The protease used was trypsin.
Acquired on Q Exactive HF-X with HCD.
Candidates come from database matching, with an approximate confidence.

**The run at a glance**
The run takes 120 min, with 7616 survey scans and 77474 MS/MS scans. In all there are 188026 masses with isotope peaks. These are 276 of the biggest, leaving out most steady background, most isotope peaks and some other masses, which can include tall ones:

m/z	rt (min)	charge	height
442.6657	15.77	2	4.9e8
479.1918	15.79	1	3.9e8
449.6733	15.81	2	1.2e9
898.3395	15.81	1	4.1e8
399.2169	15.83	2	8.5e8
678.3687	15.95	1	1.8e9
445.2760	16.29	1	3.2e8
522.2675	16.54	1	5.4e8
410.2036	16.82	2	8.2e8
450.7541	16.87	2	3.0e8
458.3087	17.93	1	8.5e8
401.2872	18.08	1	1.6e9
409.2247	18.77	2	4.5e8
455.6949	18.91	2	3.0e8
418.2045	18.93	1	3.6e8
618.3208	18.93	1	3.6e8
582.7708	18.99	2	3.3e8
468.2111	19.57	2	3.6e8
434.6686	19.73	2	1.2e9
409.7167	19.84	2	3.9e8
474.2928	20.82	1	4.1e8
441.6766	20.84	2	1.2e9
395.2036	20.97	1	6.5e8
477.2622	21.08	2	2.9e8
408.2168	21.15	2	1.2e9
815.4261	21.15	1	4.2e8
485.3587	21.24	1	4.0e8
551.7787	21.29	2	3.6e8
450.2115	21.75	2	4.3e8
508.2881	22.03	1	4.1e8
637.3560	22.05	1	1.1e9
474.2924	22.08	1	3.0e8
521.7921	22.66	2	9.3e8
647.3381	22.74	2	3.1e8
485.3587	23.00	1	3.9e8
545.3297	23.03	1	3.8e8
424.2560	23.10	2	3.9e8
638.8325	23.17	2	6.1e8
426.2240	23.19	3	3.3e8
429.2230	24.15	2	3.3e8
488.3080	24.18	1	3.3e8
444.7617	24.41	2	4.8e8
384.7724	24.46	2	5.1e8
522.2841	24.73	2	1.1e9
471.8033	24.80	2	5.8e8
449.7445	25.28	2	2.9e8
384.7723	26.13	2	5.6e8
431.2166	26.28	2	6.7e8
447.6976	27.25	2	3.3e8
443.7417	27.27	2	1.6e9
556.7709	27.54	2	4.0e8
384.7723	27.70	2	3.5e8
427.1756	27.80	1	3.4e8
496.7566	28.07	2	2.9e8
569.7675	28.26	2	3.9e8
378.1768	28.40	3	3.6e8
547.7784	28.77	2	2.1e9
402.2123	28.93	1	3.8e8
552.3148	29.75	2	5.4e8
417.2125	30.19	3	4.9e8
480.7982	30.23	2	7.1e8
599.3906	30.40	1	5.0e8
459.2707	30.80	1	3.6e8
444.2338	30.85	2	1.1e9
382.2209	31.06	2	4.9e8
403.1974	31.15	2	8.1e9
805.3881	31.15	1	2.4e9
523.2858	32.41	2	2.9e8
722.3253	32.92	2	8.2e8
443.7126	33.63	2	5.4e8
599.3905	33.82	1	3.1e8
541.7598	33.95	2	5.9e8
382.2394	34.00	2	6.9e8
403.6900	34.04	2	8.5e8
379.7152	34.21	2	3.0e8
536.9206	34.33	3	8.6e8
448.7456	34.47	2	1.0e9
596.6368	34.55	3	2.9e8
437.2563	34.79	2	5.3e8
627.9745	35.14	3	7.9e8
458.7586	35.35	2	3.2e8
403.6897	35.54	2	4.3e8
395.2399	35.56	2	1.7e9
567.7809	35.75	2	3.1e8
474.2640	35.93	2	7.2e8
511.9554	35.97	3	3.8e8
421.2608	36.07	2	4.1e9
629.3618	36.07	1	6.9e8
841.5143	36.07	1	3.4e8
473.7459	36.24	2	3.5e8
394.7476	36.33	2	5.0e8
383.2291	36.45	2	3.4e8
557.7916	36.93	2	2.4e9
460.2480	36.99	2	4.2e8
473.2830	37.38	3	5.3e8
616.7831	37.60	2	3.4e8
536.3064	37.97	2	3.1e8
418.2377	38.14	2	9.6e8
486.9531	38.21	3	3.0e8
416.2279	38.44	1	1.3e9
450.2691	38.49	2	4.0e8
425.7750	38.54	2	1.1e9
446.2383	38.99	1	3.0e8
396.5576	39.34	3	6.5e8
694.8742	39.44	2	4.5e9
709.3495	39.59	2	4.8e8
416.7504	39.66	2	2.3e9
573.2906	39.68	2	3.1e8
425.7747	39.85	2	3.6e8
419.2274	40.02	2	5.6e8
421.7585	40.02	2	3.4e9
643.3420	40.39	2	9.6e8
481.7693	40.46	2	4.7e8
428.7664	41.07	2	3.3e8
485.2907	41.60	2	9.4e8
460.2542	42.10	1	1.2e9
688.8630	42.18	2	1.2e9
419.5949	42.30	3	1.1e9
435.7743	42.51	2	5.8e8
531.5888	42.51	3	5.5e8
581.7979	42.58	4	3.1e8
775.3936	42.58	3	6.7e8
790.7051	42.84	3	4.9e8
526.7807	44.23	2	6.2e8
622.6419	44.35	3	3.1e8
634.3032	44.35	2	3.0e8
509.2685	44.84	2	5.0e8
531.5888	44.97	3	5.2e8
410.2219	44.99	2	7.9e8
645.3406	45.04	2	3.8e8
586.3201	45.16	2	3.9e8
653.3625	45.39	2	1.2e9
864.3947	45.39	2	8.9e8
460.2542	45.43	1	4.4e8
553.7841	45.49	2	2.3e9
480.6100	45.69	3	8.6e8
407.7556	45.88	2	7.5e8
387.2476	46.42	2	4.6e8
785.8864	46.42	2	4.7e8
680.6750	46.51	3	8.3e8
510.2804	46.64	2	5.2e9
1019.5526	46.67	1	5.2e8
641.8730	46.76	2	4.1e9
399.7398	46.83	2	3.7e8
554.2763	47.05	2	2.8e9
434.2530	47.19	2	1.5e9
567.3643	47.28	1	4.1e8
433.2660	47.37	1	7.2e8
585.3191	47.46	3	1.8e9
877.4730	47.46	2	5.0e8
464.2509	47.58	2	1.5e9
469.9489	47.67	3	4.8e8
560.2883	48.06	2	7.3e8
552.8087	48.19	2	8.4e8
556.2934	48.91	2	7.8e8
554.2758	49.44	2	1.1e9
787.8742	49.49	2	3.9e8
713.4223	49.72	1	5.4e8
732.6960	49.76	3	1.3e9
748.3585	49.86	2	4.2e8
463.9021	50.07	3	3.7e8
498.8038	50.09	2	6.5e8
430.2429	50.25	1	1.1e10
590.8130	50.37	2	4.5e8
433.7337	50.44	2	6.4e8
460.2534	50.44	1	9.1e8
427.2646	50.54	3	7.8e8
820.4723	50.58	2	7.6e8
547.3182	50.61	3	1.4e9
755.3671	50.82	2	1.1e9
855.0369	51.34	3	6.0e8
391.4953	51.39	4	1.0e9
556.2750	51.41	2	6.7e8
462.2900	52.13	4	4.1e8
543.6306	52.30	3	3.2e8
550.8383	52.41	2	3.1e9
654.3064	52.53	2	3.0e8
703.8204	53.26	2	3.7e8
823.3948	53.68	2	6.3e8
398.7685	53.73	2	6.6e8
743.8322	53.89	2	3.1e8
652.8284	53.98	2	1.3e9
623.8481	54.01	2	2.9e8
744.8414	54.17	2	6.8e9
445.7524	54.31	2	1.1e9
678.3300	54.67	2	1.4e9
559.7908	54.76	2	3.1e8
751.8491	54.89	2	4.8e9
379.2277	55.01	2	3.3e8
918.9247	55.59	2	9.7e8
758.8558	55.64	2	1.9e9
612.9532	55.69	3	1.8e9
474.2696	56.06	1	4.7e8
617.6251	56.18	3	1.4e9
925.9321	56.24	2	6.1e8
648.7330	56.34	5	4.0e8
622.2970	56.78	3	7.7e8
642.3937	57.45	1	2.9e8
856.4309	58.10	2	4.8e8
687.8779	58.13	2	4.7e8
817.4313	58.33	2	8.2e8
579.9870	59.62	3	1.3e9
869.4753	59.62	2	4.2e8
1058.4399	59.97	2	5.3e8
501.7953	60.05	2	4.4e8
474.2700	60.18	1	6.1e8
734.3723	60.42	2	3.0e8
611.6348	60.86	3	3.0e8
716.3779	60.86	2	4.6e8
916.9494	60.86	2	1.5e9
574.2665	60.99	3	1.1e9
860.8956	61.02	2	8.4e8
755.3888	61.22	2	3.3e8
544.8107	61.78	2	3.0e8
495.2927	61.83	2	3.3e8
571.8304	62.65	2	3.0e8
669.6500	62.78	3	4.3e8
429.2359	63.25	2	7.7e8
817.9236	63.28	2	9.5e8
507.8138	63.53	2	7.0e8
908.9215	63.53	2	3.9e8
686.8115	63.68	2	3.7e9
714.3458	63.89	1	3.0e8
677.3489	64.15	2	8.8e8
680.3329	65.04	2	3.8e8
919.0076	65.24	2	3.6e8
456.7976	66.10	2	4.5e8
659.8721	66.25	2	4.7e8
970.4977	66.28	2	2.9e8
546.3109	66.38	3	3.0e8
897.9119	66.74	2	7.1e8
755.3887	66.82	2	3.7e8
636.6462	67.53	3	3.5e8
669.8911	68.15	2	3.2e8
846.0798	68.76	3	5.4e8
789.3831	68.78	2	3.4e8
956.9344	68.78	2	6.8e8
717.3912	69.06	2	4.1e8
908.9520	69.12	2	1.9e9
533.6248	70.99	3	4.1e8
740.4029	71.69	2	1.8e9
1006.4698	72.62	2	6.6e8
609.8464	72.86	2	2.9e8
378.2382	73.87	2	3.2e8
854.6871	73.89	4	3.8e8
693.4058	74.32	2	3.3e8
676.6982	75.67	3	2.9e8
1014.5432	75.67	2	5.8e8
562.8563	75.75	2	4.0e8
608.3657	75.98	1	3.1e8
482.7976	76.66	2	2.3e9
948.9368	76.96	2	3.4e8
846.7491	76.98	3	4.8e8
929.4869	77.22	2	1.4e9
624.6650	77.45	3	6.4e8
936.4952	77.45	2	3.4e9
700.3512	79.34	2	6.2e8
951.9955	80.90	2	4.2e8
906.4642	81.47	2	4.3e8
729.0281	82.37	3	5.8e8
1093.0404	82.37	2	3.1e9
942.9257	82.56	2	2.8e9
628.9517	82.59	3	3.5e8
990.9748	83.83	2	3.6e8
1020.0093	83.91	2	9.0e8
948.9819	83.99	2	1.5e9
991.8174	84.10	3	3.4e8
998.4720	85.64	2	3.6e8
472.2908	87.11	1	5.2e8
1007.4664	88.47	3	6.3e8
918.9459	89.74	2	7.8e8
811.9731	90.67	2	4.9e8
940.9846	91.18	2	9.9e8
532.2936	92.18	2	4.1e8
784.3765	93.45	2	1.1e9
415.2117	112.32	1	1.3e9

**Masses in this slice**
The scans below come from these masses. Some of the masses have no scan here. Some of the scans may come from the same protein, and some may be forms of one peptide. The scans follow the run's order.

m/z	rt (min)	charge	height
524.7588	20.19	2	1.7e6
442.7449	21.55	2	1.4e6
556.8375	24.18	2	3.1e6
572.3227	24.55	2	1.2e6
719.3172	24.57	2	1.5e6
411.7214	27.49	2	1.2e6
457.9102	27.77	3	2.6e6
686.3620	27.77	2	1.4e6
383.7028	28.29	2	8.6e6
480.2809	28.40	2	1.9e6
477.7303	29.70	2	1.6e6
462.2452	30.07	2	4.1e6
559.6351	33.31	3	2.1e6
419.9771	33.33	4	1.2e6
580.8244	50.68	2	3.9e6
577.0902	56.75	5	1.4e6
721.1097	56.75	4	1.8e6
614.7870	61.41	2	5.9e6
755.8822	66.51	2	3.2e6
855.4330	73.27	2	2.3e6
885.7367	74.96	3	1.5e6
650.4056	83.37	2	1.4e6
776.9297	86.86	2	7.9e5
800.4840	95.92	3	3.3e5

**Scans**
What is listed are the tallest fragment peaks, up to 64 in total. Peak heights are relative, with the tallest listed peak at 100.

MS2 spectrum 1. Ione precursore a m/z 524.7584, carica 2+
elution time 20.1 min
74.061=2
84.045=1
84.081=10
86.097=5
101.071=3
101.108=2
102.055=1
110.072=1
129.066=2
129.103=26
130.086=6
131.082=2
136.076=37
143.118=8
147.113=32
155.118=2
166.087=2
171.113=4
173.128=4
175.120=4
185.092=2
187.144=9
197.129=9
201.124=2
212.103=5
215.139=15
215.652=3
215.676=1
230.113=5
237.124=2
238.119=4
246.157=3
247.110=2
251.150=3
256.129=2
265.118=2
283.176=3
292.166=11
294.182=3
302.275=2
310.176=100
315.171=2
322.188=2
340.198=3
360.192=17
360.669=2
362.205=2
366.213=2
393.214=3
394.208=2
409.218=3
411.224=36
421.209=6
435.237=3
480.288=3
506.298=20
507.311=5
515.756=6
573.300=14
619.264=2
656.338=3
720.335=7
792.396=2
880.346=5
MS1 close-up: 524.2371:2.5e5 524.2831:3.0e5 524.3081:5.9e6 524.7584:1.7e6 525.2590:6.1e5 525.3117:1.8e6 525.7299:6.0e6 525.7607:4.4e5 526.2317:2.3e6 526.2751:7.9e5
Proposed peptide: GATVM[Oxidation]PNGTGK (confident)
Ions assigned:
- Imm-T, 74.061
- Imm-K-17, 84.081
- a2, 101.071
- Imm-K, 101.108
- b2, 129.066
- y1-18, 129.103
- y1-17, 130.086
- y1, 147.113
- b3-18, 212.103
- b3, 230.113
- y7(2+), 360.669
- y4, 362.205
- precursor-18(2+), 515.756
- y6, 573.300
- y7-64, 656.338
- y7, 720.335

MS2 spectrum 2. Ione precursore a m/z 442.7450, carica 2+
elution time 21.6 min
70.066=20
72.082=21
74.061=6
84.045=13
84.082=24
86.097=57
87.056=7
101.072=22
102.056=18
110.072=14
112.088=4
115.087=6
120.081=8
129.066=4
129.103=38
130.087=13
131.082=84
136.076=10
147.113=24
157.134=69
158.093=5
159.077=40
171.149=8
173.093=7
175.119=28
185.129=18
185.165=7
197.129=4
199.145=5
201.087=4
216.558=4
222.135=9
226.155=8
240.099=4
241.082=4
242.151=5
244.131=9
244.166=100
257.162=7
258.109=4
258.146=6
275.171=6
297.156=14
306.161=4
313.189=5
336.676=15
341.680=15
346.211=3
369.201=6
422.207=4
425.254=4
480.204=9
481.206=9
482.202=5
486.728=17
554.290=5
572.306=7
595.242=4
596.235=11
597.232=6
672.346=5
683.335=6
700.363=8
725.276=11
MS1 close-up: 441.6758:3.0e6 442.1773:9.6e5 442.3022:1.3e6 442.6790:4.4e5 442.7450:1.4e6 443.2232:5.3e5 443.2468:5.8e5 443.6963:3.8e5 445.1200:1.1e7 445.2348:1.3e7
Proposed peptide: ALQEPAQK (probable)
Ions assigned:
- Imm-P, 70.066
- Imm-E-18, 84.045
- Imm-K-17, 84.082
- Imm-L/I, 86.097
- Imm-Q, 101.072
- Imm-E, 102.056
- y1-18, 129.103
- y1-17, 130.087
- y1, 147.113
- a2, 157.134
- b2, 185.129
- y4(2+), 222.135
- y2-18, 257.162
- y2-17, 258.146
- y2, 275.171
- int PAQ, 297.156
- b3, 313.189
- y6-18(2+), 341.680
- y3, 346.211
- y4-18, 425.254
- y5-18, 554.290
- y5, 572.306
- y6-17, 683.335
- y6, 700.363

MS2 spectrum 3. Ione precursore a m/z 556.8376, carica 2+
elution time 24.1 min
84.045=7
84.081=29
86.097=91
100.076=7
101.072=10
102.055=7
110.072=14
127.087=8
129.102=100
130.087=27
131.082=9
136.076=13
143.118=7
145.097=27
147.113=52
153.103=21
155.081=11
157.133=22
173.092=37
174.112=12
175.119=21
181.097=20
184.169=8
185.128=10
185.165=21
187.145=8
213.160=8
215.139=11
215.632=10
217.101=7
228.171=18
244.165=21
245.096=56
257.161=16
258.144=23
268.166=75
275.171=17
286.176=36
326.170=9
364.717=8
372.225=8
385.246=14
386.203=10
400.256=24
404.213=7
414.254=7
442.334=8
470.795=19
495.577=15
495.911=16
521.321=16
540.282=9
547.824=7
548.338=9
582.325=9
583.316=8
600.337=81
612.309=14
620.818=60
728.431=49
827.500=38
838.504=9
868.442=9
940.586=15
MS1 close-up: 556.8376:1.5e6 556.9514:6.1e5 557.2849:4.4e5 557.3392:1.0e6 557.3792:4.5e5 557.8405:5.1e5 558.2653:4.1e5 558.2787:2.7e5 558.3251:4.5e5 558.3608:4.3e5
Proposed peptide: ATIVKPVEQK (confident)
Ions assigned:
- Imm-E-18, 84.045
- Imm-K-17, 84.081
- Imm-L/I, 86.097
- Imm-Q, 101.072
- Imm-E, 102.055
- y1-18, 129.102
- y1-17, 130.087
- a2, 145.097
- y1, 147.113
- b2-18, 155.081
- b2, 173.092
- int IV-28, 185.165
- int TI-28, 187.145
- int IV, 213.160
- int TI, 215.139
- int VK, 228.171
- y2-18, 257.161
- y2-17, 258.144
- b3-18, 268.166
- y2, 275.171
- b3, 286.176
- int PVE, 326.170
- y6(2+), 364.717
- b4, 385.246
- y3-18, 386.203
- y3, 404.213
- y7(2+), 414.254
- y8(2+), 470.795
- y9(2+), 521.321
- y5-18, 582.325
- y5-17, 583.316
- y5, 600.337
- y6, 728.431
- y7, 827.500
- b8, 838.504
- y8, 940.586

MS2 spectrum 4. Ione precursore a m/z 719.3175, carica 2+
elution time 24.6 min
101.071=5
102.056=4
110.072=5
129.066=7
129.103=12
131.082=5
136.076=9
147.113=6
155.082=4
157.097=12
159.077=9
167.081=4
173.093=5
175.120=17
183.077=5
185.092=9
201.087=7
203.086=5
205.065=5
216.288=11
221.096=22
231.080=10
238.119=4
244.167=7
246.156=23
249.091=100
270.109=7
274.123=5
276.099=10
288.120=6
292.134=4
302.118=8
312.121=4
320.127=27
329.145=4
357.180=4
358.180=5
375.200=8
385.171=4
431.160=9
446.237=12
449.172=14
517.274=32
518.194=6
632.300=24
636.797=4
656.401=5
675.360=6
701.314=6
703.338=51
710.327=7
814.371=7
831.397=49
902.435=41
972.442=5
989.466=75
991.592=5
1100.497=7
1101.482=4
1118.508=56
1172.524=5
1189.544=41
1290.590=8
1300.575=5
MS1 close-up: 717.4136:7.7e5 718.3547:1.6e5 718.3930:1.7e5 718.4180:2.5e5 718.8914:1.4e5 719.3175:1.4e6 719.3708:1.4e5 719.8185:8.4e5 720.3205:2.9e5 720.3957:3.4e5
Proposed peptide: M[Oxidation]TAESAQADAAEAR (confident)
Ions assigned:
- Imm-Q, 101.071
- Imm-E, 102.056
- int SA-28, 131.082
- int TA-18, 155.082
- int SA, 159.077
- int TA, 173.093
- y1, 175.120
- int AE-18, 183.077
- b2-64, 185.092
- int AE, 201.087
- a2, 221.096
- b2-18, 231.080
- y2, 246.156
- b2, 249.091
- int AES-18, 270.109
- int AES, 288.120
- a3, 292.134
- b3-18, 302.118
- b3, 320.127
- int ADAA, 329.145
- y3, 375.200
- b4-64, 385.171
- b4-18, 431.160
- y4, 446.237
- b4, 449.172
- y5, 517.274
- b5-18, 518.194
- y6, 632.300
- y13-18(2+), 636.797
- y7, 703.338
- y8-17, 814.371
- y8, 831.397
- y9, 902.435
- y10-17, 972.442
- y10, 989.466
- y11-18, 1100.497
- y11-17, 1101.482
- y11, 1118.508
- y12-17, 1172.524
- y12, 1189.544
- y13, 1290.590

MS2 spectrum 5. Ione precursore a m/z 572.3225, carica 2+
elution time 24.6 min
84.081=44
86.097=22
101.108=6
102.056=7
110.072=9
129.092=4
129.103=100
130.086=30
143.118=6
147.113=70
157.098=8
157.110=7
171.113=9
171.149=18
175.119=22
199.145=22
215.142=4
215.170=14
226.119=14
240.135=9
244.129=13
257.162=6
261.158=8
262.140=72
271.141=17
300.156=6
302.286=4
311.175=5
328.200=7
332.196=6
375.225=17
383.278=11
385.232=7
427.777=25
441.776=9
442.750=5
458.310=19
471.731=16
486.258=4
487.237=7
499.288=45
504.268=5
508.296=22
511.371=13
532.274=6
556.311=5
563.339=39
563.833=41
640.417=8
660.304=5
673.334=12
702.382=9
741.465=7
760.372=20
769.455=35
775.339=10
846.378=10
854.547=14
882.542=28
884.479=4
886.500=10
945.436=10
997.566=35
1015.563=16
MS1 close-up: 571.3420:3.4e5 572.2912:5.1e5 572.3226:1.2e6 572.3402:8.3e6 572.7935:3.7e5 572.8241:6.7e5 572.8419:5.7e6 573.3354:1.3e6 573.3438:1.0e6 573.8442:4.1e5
Proposed peptide: KEALAVAEANK (confident)
Ions assigned:
- Imm-K-17, 84.081
- Imm-L/I, 86.097
- a1, 101.108
- Imm-E, 102.056
- y1-18, 129.103
- y1-17, 130.086
- y1, 147.113
- b2-18, 240.135
- y2-17, 244.129
- y2, 261.158
- b3-18, 311.175
- y3, 332.196
- y5, 532.274
- y7, 702.382
- y9, 886.500
Another precursor seems to contribute: RLLKEEIDK/2 at m/z 572.34, with y2 262.140, y3 375.225, b3 383.278, y4 504.268, b4 511.371, b5 640.417, b6 769.455, b7 882.542, b8 997.566

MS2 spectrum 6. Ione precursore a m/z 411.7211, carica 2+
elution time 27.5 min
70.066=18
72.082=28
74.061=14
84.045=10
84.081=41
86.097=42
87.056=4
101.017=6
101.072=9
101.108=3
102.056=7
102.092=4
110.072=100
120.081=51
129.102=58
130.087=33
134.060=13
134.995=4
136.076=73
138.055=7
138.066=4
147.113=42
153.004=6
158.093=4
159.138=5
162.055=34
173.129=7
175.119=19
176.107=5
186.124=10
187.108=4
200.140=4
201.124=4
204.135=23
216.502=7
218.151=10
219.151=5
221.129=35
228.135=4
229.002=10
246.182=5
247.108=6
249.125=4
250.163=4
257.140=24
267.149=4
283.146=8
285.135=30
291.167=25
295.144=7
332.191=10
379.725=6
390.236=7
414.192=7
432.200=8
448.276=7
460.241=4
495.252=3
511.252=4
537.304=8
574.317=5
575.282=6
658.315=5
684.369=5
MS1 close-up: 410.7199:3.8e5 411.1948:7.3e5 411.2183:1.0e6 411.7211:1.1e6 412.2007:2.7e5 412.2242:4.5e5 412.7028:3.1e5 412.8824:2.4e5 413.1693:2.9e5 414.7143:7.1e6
Proposed peptide: HFFVSGK via the M+1 peak (probable)
Ions assigned:
- Imm-V, 72.082
- Imm-K-17, 84.081
- Imm-K, 101.108
- Imm-H, 110.072
- Imm-F, 120.081
- y1-18, 129.102
- y1-17, 130.087
- y1, 147.113
- y2-18, 186.124
- y2-17, 187.108
- y2, 204.135
- a2, 257.140
- int FF-28, 267.149
- b2, 285.135
- y3, 291.167
- int FF, 295.144
- y4, 390.236
- b3-18, 414.192
- b3, 432.200
- y5, 537.304
- y6, 684.369

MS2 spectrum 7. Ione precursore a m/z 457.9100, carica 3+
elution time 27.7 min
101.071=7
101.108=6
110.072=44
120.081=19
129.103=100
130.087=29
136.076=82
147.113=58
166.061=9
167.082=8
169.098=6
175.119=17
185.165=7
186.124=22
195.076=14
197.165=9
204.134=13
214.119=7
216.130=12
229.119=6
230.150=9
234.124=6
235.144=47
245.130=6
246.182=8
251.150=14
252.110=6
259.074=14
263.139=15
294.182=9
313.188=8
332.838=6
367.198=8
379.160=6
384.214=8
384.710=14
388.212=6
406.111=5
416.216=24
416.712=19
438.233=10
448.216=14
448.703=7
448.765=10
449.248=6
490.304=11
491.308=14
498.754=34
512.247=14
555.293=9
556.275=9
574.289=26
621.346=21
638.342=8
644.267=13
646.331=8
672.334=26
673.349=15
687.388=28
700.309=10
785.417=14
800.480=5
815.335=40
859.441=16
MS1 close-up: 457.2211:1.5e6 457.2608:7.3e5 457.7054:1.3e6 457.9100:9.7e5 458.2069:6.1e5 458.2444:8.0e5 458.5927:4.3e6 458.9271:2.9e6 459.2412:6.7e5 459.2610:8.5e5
Proposed peptide: YVIHNVAHAYGK (confident)
Ions assigned:
- Imm-K, 101.108
- Imm-H, 110.072
- y1-18, 129.103
- y1-17, 130.087
- Imm-Y, 136.076
- y1, 147.113
- y2-18, 186.124
- y2, 204.134
- a2, 235.144
- b2-18, 245.130
- b2, 263.139
- y9(3+), 332.838
- y3, 367.198
- y4, 438.233
- y9(2+), 498.754
- y10(2+), 555.293
- y6, 646.331
- y8, 859.441

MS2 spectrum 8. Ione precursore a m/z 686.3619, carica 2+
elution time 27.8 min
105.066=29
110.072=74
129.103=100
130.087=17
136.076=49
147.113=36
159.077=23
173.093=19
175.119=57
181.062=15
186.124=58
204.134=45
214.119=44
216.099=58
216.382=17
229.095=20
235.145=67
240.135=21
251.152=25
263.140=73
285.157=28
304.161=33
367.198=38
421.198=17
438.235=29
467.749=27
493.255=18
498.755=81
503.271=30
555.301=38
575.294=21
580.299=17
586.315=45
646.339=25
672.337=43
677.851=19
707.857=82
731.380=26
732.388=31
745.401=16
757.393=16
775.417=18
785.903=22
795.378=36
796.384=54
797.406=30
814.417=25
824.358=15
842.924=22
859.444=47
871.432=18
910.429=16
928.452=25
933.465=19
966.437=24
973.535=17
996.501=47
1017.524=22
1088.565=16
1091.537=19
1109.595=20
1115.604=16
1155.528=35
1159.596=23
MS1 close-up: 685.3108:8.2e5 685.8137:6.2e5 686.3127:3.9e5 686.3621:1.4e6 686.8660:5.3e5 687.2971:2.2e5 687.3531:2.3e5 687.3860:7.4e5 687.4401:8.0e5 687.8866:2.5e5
The same neutral mass as scan 7, at another charge and at about the same time. Shared peaks include scan 7's b2, y1, y2, y3, y4, y8, y9(2+) and y10(2+).
Proposed peptide: YVIHNVAHAYGK (confident)
Ions assigned:
- Imm-H, 110.072
- y1-18, 129.103
- y1-17, 130.087
- Imm-Y, 136.076
- y1, 147.113
- y2-18, 186.124
- y2, 204.134
- a2, 235.145
- b2, 263.140
- int NVA, 285.157
- y3, 367.198
- y4, 438.235
- b8(2+), 467.749
- y9(2+), 498.755
- b9(2+), 503.271
- y10(2+), 555.301
- y5, 575.294
- precursor-17(2+), 677.851
- y7, 745.401
- y8, 859.444
- y9, 996.501
- y10, 1109.595

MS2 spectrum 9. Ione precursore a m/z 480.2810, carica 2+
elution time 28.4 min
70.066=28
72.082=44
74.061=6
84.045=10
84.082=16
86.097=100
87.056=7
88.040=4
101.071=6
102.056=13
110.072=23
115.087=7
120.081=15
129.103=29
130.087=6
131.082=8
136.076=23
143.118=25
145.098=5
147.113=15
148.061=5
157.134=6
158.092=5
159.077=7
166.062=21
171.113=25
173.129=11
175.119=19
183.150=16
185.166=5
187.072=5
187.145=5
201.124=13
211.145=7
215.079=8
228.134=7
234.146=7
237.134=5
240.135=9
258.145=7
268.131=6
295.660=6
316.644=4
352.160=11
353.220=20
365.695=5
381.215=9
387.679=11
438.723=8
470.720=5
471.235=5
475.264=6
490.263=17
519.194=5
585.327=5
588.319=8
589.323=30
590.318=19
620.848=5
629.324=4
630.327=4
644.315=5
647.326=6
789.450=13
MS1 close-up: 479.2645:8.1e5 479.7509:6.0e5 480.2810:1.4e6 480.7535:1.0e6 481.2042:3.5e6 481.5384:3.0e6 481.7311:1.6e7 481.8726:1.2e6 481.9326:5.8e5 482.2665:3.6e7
Proposed peptide: VASLVGAQSK (confident)
Ions assigned:
- Imm-V, 72.082
- Imm-Q-17, 84.045
- Imm-K-17, 84.082
- Imm-L/I, 86.097
- Imm-Q, 101.071
- y1-18, 129.103
- y1-17, 130.087
- a2, 143.118
- y1, 147.113
- b2, 171.113
- int VGA, 228.134
- y2, 234.146
- b3-18, 240.135
- b3, 258.145
- b4-18, 353.220
- y5, 490.263
- y8, 789.450

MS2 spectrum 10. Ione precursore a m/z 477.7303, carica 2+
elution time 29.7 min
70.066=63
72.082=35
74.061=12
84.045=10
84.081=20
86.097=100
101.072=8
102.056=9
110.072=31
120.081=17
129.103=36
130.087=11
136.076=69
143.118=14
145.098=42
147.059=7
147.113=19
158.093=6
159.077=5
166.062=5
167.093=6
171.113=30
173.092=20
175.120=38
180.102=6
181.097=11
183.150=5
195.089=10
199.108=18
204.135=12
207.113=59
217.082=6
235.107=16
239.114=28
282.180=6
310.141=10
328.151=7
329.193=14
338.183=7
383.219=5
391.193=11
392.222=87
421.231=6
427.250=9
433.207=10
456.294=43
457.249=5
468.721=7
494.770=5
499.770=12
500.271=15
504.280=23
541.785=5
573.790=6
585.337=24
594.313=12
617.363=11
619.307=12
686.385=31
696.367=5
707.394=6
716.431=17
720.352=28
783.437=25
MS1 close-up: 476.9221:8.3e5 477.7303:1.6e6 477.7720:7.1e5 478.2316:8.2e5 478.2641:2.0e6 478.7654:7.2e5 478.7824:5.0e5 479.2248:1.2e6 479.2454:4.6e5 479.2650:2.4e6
Proposed peptide: AYTDISER (confident)
Ions assigned:
- Imm-T, 74.061
- Imm-E-18, 84.045
- Imm-L/I, 86.097
- Imm-E, 102.056
- Imm-Y, 136.076
- y1-17, 158.093
- y1, 175.120
- a2, 207.113
- b2, 235.107
- y3, 391.193
- y7-18(2+), 433.207
- precursor-18(2+), 468.721
- y4, 504.280
- y5, 619.307
- y6, 720.352
Another precursor seems to contribute: IGIM[Oxidation]PGHIHQPGR/3 at m/z 476.92, with b2 171.113, y3 329.193, y4 457.249, y5 594.313, y6 707.394

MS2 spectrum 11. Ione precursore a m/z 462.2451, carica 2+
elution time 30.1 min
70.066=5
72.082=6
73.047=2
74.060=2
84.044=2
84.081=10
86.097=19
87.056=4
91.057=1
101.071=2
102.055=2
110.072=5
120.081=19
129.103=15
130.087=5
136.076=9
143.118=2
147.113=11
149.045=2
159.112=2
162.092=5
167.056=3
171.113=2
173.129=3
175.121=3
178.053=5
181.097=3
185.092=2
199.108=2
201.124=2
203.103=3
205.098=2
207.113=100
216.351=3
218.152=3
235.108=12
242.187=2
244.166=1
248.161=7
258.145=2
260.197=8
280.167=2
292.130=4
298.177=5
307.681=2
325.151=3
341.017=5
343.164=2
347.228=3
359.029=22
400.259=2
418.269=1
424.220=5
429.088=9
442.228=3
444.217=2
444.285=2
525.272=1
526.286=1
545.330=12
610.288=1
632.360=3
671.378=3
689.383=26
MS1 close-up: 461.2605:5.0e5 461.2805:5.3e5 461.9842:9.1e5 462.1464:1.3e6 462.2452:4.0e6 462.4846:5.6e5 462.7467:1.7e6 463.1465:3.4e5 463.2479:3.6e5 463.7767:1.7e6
Proposed peptide: SFGSPTVTK (confident)
Ions assigned:
- Imm-P, 70.066
- Imm-V, 72.082
- Imm-T, 74.060
- Imm-K-17, 84.081
- Imm-F, 120.081
- y1-18, 129.103
- y1-17, 130.087
- y1, 147.113
- int PT-28, 171.113
- int TV-28, 173.129
- int PT-18, 181.097
- int SP, 185.092
- int PT, 199.108
- int TV, 201.124
- int FG, 205.098
- a2, 207.113
- b2, 235.108
- y2, 248.161
- int PTV-18, 280.167
- b3, 292.130
- int PTV, 298.177
- y6-18(2+), 307.681
- int GSPT, 343.164
- y3, 347.228
- y5, 545.330
- y6, 632.360
- y7-18, 671.378
- y7, 689.383

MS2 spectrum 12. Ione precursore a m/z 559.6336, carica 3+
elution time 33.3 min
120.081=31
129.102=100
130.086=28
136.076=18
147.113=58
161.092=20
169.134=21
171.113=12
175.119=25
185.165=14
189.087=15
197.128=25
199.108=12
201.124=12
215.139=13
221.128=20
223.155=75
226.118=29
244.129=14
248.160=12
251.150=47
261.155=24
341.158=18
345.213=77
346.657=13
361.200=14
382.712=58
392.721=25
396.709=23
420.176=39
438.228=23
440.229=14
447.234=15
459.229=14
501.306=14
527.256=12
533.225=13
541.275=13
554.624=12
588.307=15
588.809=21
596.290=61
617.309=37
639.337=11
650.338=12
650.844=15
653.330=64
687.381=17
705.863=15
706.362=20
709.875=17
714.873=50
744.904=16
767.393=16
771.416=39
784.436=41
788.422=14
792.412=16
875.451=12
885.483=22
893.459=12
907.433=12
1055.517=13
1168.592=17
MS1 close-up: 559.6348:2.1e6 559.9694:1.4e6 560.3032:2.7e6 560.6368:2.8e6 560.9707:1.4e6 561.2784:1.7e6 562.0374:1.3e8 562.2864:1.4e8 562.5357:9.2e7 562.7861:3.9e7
Proposed peptide: TSGGRHPVTPWGVPTK (confident)
Ions assigned:
- y1-18, 129.102
- y1-17, 130.086
- y1, 147.113
- a2, 161.092
- int PV-28, 169.134
- int TP-28, 171.113
- b2, 189.087
- int PV, 197.128
- int TP, 199.108
- int VT, 201.124
- y2, 248.160
- int PWG, 341.158
- y3, 345.213
- y7(2+), 392.721
- b8(2+), 396.709
- b9-18(2+), 438.228
- int PWGV, 440.229
- b9(2+), 447.234
- b5, 459.229
- y5, 501.306
- b6, 596.290
- b12(2+), 617.309
- y6, 687.381
- b14-18(2+), 706.362
- y14(2+), 744.904
- y7, 784.436
- y15(2+), 788.422
- b8, 792.412
- b9-18, 875.451
- y8, 885.483
- b9, 893.459

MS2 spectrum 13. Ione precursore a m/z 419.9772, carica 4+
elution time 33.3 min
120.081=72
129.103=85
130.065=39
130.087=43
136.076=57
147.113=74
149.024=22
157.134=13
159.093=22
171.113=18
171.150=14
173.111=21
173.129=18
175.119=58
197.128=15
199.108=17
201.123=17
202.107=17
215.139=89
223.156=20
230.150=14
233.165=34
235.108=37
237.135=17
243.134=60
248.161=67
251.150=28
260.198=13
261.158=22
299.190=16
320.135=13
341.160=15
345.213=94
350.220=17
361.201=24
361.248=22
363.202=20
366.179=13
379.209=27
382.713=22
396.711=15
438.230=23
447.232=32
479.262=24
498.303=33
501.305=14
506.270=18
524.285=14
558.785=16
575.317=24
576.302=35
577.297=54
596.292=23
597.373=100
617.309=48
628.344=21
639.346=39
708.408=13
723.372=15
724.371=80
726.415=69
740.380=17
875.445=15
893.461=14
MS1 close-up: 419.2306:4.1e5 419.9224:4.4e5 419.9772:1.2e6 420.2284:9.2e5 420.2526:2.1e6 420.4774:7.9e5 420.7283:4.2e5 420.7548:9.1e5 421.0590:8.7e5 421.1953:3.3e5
Same neutral mass as scan 12, in a different charge state and at about the same time. Recurring here: scan 12's b8(2+), b9, b9(2+), b12(2+), y1, y2, y3 and y5.
Proposed peptide: TSGGRHPVTPWGVPTK (confident)
Ions assigned:
- y1-18, 129.103
- y1-17, 130.087
- y1, 147.113
- Imm-W, 159.093
- y3(2+), 173.111
- y2-18, 230.150
- y2, 248.161
- y5(2+), 251.150
- int PWG, 341.160
- y3, 345.213
- b8(2+), 396.711
- b9-18(2+), 438.230
- b9(2+), 447.232
- y5, 501.305
- b6, 596.292
- b12(2+), 617.309
- b9-18, 875.445
- b9, 893.461

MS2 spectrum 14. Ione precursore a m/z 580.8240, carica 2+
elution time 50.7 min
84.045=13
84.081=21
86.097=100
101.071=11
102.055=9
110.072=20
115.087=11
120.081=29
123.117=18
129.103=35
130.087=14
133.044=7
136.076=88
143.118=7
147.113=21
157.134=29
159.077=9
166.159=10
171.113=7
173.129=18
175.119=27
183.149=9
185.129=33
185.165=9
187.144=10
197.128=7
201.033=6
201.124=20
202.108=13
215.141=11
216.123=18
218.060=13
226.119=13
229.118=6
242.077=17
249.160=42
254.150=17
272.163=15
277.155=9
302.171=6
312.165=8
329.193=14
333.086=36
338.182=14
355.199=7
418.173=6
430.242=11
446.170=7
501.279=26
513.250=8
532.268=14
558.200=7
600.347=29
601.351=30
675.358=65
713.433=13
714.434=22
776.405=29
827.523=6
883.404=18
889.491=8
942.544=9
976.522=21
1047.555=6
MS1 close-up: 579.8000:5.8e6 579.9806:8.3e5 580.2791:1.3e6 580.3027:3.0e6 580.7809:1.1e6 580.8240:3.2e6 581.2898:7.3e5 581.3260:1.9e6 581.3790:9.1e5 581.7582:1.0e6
Proposed peptide: LASLTPQQFR (probable)
Ions assigned:
- Imm-Q-17, 84.045
- Imm-L/I, 86.097
- Imm-Q, 101.071
- Imm-F, 120.081
- a2, 157.134
- y1, 175.119
- b2, 185.129
- b3-18, 254.150
- b3, 272.163
- int SLT, 302.171
- y5(2+), 338.182
- y5, 675.358
- y6, 776.405
- y7, 889.491
- y8, 976.522
- y9, 1047.555

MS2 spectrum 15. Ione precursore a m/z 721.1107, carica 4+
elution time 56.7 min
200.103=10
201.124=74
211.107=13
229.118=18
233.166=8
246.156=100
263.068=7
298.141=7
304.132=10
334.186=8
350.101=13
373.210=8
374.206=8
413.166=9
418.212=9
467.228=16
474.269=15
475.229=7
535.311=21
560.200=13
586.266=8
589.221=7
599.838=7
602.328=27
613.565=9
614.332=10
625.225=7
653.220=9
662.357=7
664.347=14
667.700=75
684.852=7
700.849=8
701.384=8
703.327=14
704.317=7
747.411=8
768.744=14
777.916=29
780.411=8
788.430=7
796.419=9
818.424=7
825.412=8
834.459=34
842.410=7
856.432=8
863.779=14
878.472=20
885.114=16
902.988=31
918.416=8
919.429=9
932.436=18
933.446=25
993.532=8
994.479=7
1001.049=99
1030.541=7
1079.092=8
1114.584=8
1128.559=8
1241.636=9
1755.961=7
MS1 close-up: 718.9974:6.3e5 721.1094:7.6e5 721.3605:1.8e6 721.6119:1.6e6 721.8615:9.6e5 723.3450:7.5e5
Proposed peptide: EVSDM[Oxidation]M[Oxidation]GVPVHINIEEVRKPDLDAR (confident)
Ions assigned:
- a2, 201.124
- b2-18, 211.107
- b2, 229.118
- y2, 246.156
- int DM[Oxidation], 263.068
- b3-18, 298.141
- int M[Oxidation]GV, 304.132
- int PVH, 334.186
- int SDM[Oxidation], 350.101
- b4-18, 413.166
- y4, 474.269
- y9(2+), 535.311
- b5-18, 560.200
- y10(2+), 599.838
- y15(3+), 602.328
- y11(2+), 664.347
- y17(3+), 667.700
- y20(3+), 768.744
- y13(2+), 777.916
- y14(2+), 834.459
- y23(3+), 885.114
- y15(2+), 902.988
- y17(2+), 1001.049
- y19(2+), 1079.092

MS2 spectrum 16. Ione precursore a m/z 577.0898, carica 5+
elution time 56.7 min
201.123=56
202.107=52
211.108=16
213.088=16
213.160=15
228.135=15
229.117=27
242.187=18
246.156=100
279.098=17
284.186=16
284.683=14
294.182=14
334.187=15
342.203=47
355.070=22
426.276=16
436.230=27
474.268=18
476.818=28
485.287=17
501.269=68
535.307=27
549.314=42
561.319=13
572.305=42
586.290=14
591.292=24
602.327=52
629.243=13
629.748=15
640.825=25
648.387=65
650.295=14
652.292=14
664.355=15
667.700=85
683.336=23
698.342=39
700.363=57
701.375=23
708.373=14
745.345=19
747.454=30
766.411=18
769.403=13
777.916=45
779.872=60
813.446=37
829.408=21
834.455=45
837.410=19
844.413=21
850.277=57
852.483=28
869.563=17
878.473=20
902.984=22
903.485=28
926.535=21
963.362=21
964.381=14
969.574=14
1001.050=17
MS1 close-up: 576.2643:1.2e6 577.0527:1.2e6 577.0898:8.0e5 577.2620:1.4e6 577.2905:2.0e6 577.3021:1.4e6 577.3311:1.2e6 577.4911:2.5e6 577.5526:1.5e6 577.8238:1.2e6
Same neutral mass as scan 15, in a different charge state and at about the same time. Recurring here: scan 15's y9(2+), y11(2+), y13(2+), y14(2+), y15(2+), y15(3+), y17(2+) and y17(3+).
Proposed peptide: EVSDM[Oxidation]M[Oxidation]GVPVHINIEEVRKPDLDAR (probable)
Ions assigned:
- a2, 201.123
- b2-18, 211.108
- b2, 229.117
- y2, 246.156
- int PVH, 334.187
- y4, 474.268
- y9(2+), 535.307
- y15(3+), 602.327
- y11(2+), 664.355
- y17(3+), 667.700
- y13-17(2+), 769.403
- y13(2+), 777.916
- y14(2+), 834.455
- y15(2+), 902.984
- y15(2+) M+1, 903.485
- y17(2+), 1001.050
Another precursor seems to contribute: GAHGIIVVYDVTDKESFNNVK/4 at m/z 577.05, with b5 436.230, b6 549.314, b7 648.387, b8 747.454, y7 837.410

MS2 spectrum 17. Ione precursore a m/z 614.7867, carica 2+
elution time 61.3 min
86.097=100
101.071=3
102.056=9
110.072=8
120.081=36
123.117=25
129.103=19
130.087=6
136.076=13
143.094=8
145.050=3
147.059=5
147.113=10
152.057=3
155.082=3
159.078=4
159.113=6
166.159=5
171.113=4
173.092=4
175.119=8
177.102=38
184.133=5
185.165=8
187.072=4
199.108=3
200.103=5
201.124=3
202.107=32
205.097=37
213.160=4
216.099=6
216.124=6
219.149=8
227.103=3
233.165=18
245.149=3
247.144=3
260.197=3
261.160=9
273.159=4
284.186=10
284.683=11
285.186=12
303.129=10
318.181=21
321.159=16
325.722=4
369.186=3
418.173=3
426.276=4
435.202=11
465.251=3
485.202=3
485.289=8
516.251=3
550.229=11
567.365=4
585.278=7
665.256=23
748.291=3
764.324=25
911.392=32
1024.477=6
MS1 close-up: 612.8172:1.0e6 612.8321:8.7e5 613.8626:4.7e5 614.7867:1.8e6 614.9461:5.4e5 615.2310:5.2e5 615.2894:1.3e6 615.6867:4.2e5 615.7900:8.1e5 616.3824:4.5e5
Proposed peptide: GFIFVDDNC[Propionamide]K (probable)
Ions assigned:
- Imm-L/I, 86.097
- Imm-F, 120.081
- y1-18, 129.103
- y1-17, 130.087
- y1, 147.113
- a2, 177.102
- b2, 205.097
- int FV-28, 219.149
- int FI-28, 233.165
- int FV, 247.144
- int FI, 261.160
- b3, 318.181
- y2, 321.159
- y3-17, 418.173
- y3, 435.202
- b4, 465.251
- y4, 550.229
- y5, 665.256
- y6, 764.324
- y7, 911.392
- y8, 1024.477

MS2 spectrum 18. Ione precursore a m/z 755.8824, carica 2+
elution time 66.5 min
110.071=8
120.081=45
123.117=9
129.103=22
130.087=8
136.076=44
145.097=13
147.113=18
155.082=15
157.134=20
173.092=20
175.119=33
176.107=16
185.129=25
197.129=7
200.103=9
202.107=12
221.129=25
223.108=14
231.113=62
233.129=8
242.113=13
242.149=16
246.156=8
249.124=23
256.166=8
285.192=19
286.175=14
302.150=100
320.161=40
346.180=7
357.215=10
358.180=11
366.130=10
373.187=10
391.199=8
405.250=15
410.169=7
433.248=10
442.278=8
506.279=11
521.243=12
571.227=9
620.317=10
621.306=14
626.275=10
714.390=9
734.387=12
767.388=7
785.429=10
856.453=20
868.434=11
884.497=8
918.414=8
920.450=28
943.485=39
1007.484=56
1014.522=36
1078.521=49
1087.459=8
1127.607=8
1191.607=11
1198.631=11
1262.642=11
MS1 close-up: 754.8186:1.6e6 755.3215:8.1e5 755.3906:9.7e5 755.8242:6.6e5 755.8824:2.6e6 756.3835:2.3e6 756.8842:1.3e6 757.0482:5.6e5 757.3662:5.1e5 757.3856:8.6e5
Proposed peptide: FTALASGEIDM[Oxidation]LAR (confident)
Ions assigned:
- Imm-F, 120.081
- int TA-28, 145.097
- int TA-18, 155.082
- int AL-28, 157.134
- int TA, 173.092
- y1, 175.119
- int AL, 185.129
- a2, 221.129
- b2-18, 231.113
- y2, 246.156
- b2, 249.124
- int ALA, 256.166
- int TAL, 286.175
- b3-18, 302.150
- b3, 320.161
- int TALA, 357.215
- a4, 405.250
- b4, 433.248
- y4-64, 442.278
- y4, 506.279
- y5, 621.306
- y6, 734.387
- y8-64, 856.453
- y8, 920.450
- y9-64, 943.485
- y9, 1007.484
- y10-64, 1014.522
- y10, 1078.521
- y11-64, 1127.607
- y11, 1191.607
- y12, 1262.642
Another precursor seems to contribute: SDYLFVAGGPVGTAR/2 at m/z 755.39, with b3 366.130, y8 714.390, y9 785.429, y10 884.497

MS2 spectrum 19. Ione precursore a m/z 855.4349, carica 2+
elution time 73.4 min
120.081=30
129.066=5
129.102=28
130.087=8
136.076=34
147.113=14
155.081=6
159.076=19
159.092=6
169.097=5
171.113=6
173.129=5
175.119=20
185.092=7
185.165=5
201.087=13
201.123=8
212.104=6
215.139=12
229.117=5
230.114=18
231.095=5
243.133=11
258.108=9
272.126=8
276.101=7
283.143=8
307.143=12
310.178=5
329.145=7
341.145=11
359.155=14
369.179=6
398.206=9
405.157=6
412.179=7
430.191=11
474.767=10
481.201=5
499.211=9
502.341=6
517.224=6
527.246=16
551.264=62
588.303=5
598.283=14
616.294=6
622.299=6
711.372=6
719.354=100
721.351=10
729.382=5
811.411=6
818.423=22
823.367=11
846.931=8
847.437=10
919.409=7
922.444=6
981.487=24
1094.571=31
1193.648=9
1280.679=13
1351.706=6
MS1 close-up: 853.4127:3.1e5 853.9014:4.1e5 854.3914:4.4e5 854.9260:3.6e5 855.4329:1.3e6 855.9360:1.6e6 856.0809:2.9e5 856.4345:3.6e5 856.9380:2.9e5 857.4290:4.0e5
Proposed peptide: TGAEASVIYVPAPFC[Carbamidomethyl]K (confident)
Ions assigned:
- Imm-F, 120.081
- int GA, 129.066
- y1-18, 129.102
- y1-17, 130.087
- Imm-Y, 136.076
- y1, 147.113
- b2, 159.076
- int PA, 169.097
- int AE, 201.087
- b3-18, 212.104
- b3, 230.114
- int GAE, 258.108
- int AEA, 272.126
- y2, 307.143
- int GAEA, 329.145
- b4-18, 341.145
- b4, 359.155
- int PFC[Carbamidomethyl], 405.157
- b5-18, 412.179
- b5, 430.191
- b6-18, 499.211
- b6, 517.224
- y4, 551.264
- a7, 588.303
- b7-18, 598.283
- b7, 616.294
- y5, 622.299
- b8-18, 711.372
- y6, 719.354
- b8, 729.382
- y7, 818.423
- y8, 981.487
- y9, 1094.571
- y10, 1193.648
- y11, 1280.679
- y12, 1351.706

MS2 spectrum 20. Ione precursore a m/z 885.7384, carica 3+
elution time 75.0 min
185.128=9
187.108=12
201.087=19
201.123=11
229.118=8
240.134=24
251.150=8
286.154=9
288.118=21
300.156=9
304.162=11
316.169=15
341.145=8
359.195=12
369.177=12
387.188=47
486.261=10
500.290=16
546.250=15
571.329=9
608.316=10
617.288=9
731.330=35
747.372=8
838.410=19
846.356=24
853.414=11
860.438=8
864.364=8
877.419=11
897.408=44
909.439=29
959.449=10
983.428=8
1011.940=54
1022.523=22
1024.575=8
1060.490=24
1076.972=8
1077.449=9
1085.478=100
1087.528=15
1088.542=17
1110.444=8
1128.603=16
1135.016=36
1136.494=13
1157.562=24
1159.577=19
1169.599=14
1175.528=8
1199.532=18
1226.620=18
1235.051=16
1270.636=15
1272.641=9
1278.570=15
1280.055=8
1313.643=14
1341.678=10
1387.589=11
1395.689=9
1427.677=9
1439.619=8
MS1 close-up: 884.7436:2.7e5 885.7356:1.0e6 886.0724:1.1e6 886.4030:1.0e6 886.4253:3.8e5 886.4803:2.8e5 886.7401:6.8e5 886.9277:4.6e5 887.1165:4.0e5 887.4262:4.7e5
Proposed peptide: VSAEVFGGDWREFDTIDNAP[Oxidation]EER (likely)
Ions assigned:
- b2, 187.108
- int AE, 201.087
- int EV-28, 201.123
- int EV, 229.118
- b3-18, 240.134
- y2-18, 286.154
- int SAE, 288.118
- int AEV, 300.156
- y2, 304.162
- a4, 359.195
- b4-18, 369.177
- b4, 387.188
- b5, 486.261
- y4, 546.250
- y5, 617.288
- y6, 731.330
- b8, 747.372
- y7, 846.356
- y14(2+), 897.408
- y8, 959.449
- y16(2+), 983.428
- y17(2+), 1011.940
- y9, 1060.490
- y18-17(2+), 1076.972
- y18(2+), 1085.478
- y19(2+), 1135.016
- y10, 1175.528
- y20(2+), 1199.532
- y21(2+), 1235.051
- y22(2+), 1278.570

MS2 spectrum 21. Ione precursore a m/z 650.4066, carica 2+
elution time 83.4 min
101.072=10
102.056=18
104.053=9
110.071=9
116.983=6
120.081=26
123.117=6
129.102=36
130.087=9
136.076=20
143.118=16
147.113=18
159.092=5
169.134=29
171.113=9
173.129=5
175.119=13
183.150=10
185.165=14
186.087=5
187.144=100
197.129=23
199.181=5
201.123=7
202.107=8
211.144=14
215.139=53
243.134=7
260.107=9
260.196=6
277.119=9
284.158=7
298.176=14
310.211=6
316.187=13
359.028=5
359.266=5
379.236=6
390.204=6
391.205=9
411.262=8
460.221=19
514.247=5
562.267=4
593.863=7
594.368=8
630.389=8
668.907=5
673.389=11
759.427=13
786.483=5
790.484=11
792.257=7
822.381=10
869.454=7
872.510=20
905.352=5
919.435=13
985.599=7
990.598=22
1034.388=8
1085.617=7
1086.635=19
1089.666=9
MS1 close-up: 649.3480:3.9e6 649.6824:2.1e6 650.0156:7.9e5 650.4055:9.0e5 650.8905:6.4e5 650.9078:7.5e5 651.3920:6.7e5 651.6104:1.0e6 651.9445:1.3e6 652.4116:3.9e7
Proposed peptide: IPVSIFLVNGIK (confident)
Ions assigned:
- Imm-F, 120.081
- y1-18, 129.102
- y1-17, 130.087
- y1, 147.113
- a2, 183.150
- b2, 211.144
- y2, 260.196
- b3, 310.211
- b4-18, 379.236
- y11(2+), 593.863
- y11(2+) M+1, 594.368
- y7, 790.484
- y9, 990.598
- y10, 1089.666
Another precursor seems to contribute: TLTLLEAAELVK/2 at m/z 650.89, with b2 215.139, b3 316.187, y3 359.266, y7 759.427, y8 872.510, y9 985.599, y10 1086.635

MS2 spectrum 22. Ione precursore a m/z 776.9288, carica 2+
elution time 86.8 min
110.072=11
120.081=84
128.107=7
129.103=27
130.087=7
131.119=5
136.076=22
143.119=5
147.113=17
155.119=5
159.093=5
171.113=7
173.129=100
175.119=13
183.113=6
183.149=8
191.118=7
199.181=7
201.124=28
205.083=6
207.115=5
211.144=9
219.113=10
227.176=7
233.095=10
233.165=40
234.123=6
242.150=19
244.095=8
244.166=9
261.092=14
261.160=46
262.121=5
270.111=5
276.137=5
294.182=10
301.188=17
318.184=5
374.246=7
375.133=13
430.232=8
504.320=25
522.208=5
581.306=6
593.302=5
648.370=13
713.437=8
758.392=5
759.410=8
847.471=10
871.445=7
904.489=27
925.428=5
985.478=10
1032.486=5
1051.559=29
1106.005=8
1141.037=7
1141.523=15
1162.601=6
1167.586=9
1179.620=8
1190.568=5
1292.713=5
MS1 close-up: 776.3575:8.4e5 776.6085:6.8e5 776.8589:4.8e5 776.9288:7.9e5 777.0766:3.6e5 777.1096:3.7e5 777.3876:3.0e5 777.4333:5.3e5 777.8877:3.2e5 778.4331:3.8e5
Proposed peptide: LFGALRAGWRYSR (possible); alternatively PIGSRSSFYLALNK (unlikely)
Ions assigned (first sequence):
- Imm-F, 120.081
- Imm-Y, 136.076
- Imm-W, 159.093
- y1, 175.119
- a2, 233.165
- int GAL, 242.150
- b2, 261.160
- int FGA, 276.137
- b3, 318.184
- y4, 581.306
- y8, 1051.559
- y11, 1292.713

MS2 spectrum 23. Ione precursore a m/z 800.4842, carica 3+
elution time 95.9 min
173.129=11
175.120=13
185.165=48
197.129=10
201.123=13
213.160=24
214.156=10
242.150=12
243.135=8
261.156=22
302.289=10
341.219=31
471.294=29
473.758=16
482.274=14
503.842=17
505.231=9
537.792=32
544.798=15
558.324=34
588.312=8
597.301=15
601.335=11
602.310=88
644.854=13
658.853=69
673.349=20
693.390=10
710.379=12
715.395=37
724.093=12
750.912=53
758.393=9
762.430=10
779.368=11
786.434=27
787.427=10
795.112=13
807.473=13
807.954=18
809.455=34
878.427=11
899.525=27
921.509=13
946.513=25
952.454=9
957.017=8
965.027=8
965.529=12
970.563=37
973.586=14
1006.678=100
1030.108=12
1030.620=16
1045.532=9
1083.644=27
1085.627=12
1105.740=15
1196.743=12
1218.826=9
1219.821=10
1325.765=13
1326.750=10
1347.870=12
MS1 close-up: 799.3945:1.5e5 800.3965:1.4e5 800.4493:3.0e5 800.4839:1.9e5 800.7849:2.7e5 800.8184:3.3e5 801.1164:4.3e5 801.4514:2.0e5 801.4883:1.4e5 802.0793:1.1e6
Proposed peptide: VIQIDNANALELVPILRPLVAK (probable)
Ions assigned:
- a2, 185.165
- y2-17, 201.123
- b2, 213.160
- b3, 341.219
- y9(2+), 503.842
- y18(2+), 973.586
- y9, 1006.678
- y19(2+), 1030.108
- y20-17(2+), 1085.627
- y10, 1105.740
- y11, 1218.826
- y11 M+1, 1219.821
- y12, 1347.870
Another precursor seems to contribute: DLRPDIVHQELLALLDSPLNK/3 at m/z 800.45, with y2 261.156, y4 471.294, b4 482.274, y5 558.324, b5 597.301, y6 673.349, b6 710.379, y7 786.434, b7 809.455, y8 899.525, b8 946.513, y9 970.563, y10 1083.644, y12 1325.765

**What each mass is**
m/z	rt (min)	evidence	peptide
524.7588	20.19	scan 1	GATVM[Oxidation]PNGTGK
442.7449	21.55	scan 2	ALQEPAQK
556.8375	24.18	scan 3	ATIVKPVEQK
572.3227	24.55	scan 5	KEALAVAEANK
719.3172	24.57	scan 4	M[Oxidation]TAESAQADAAEAR
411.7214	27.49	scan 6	HFFVSGK via the M+1 peak
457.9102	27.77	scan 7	YVIHNVAHAYGK
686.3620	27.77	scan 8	YVIHNVAHAYGK
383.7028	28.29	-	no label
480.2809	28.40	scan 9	VASLVGAQSK
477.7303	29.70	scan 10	AYTDISER
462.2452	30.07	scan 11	SFGSPTVTK
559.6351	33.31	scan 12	TSGGRHPVTPWGVPTK
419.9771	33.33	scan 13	TSGGRHPVTPWGVPTK
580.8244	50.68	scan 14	LASLTPQQFR
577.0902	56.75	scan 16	EVSDM[Oxidation]M[Oxidation]GVPVHINIEEVRKPDLDAR
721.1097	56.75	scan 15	EVSDM[Oxidation]M[Oxidation]GVPVHINIEEVRKPDLDAR
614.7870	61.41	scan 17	GFIFVDDNC[Propionamide]K
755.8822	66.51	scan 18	FTALASGEIDM[Oxidation]LAR
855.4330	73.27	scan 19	TGAEASVIYVPAPFC[Carbamidomethyl]K
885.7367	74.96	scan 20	VSAEVFGGDWREFDTIDNAP[Oxidation]EER (uncertain)
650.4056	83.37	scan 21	IPVSIFLVNGIK
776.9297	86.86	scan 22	LFGALRAGWRYSR (only a guess)
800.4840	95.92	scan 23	VIQIDNANALELVPILRPLVAK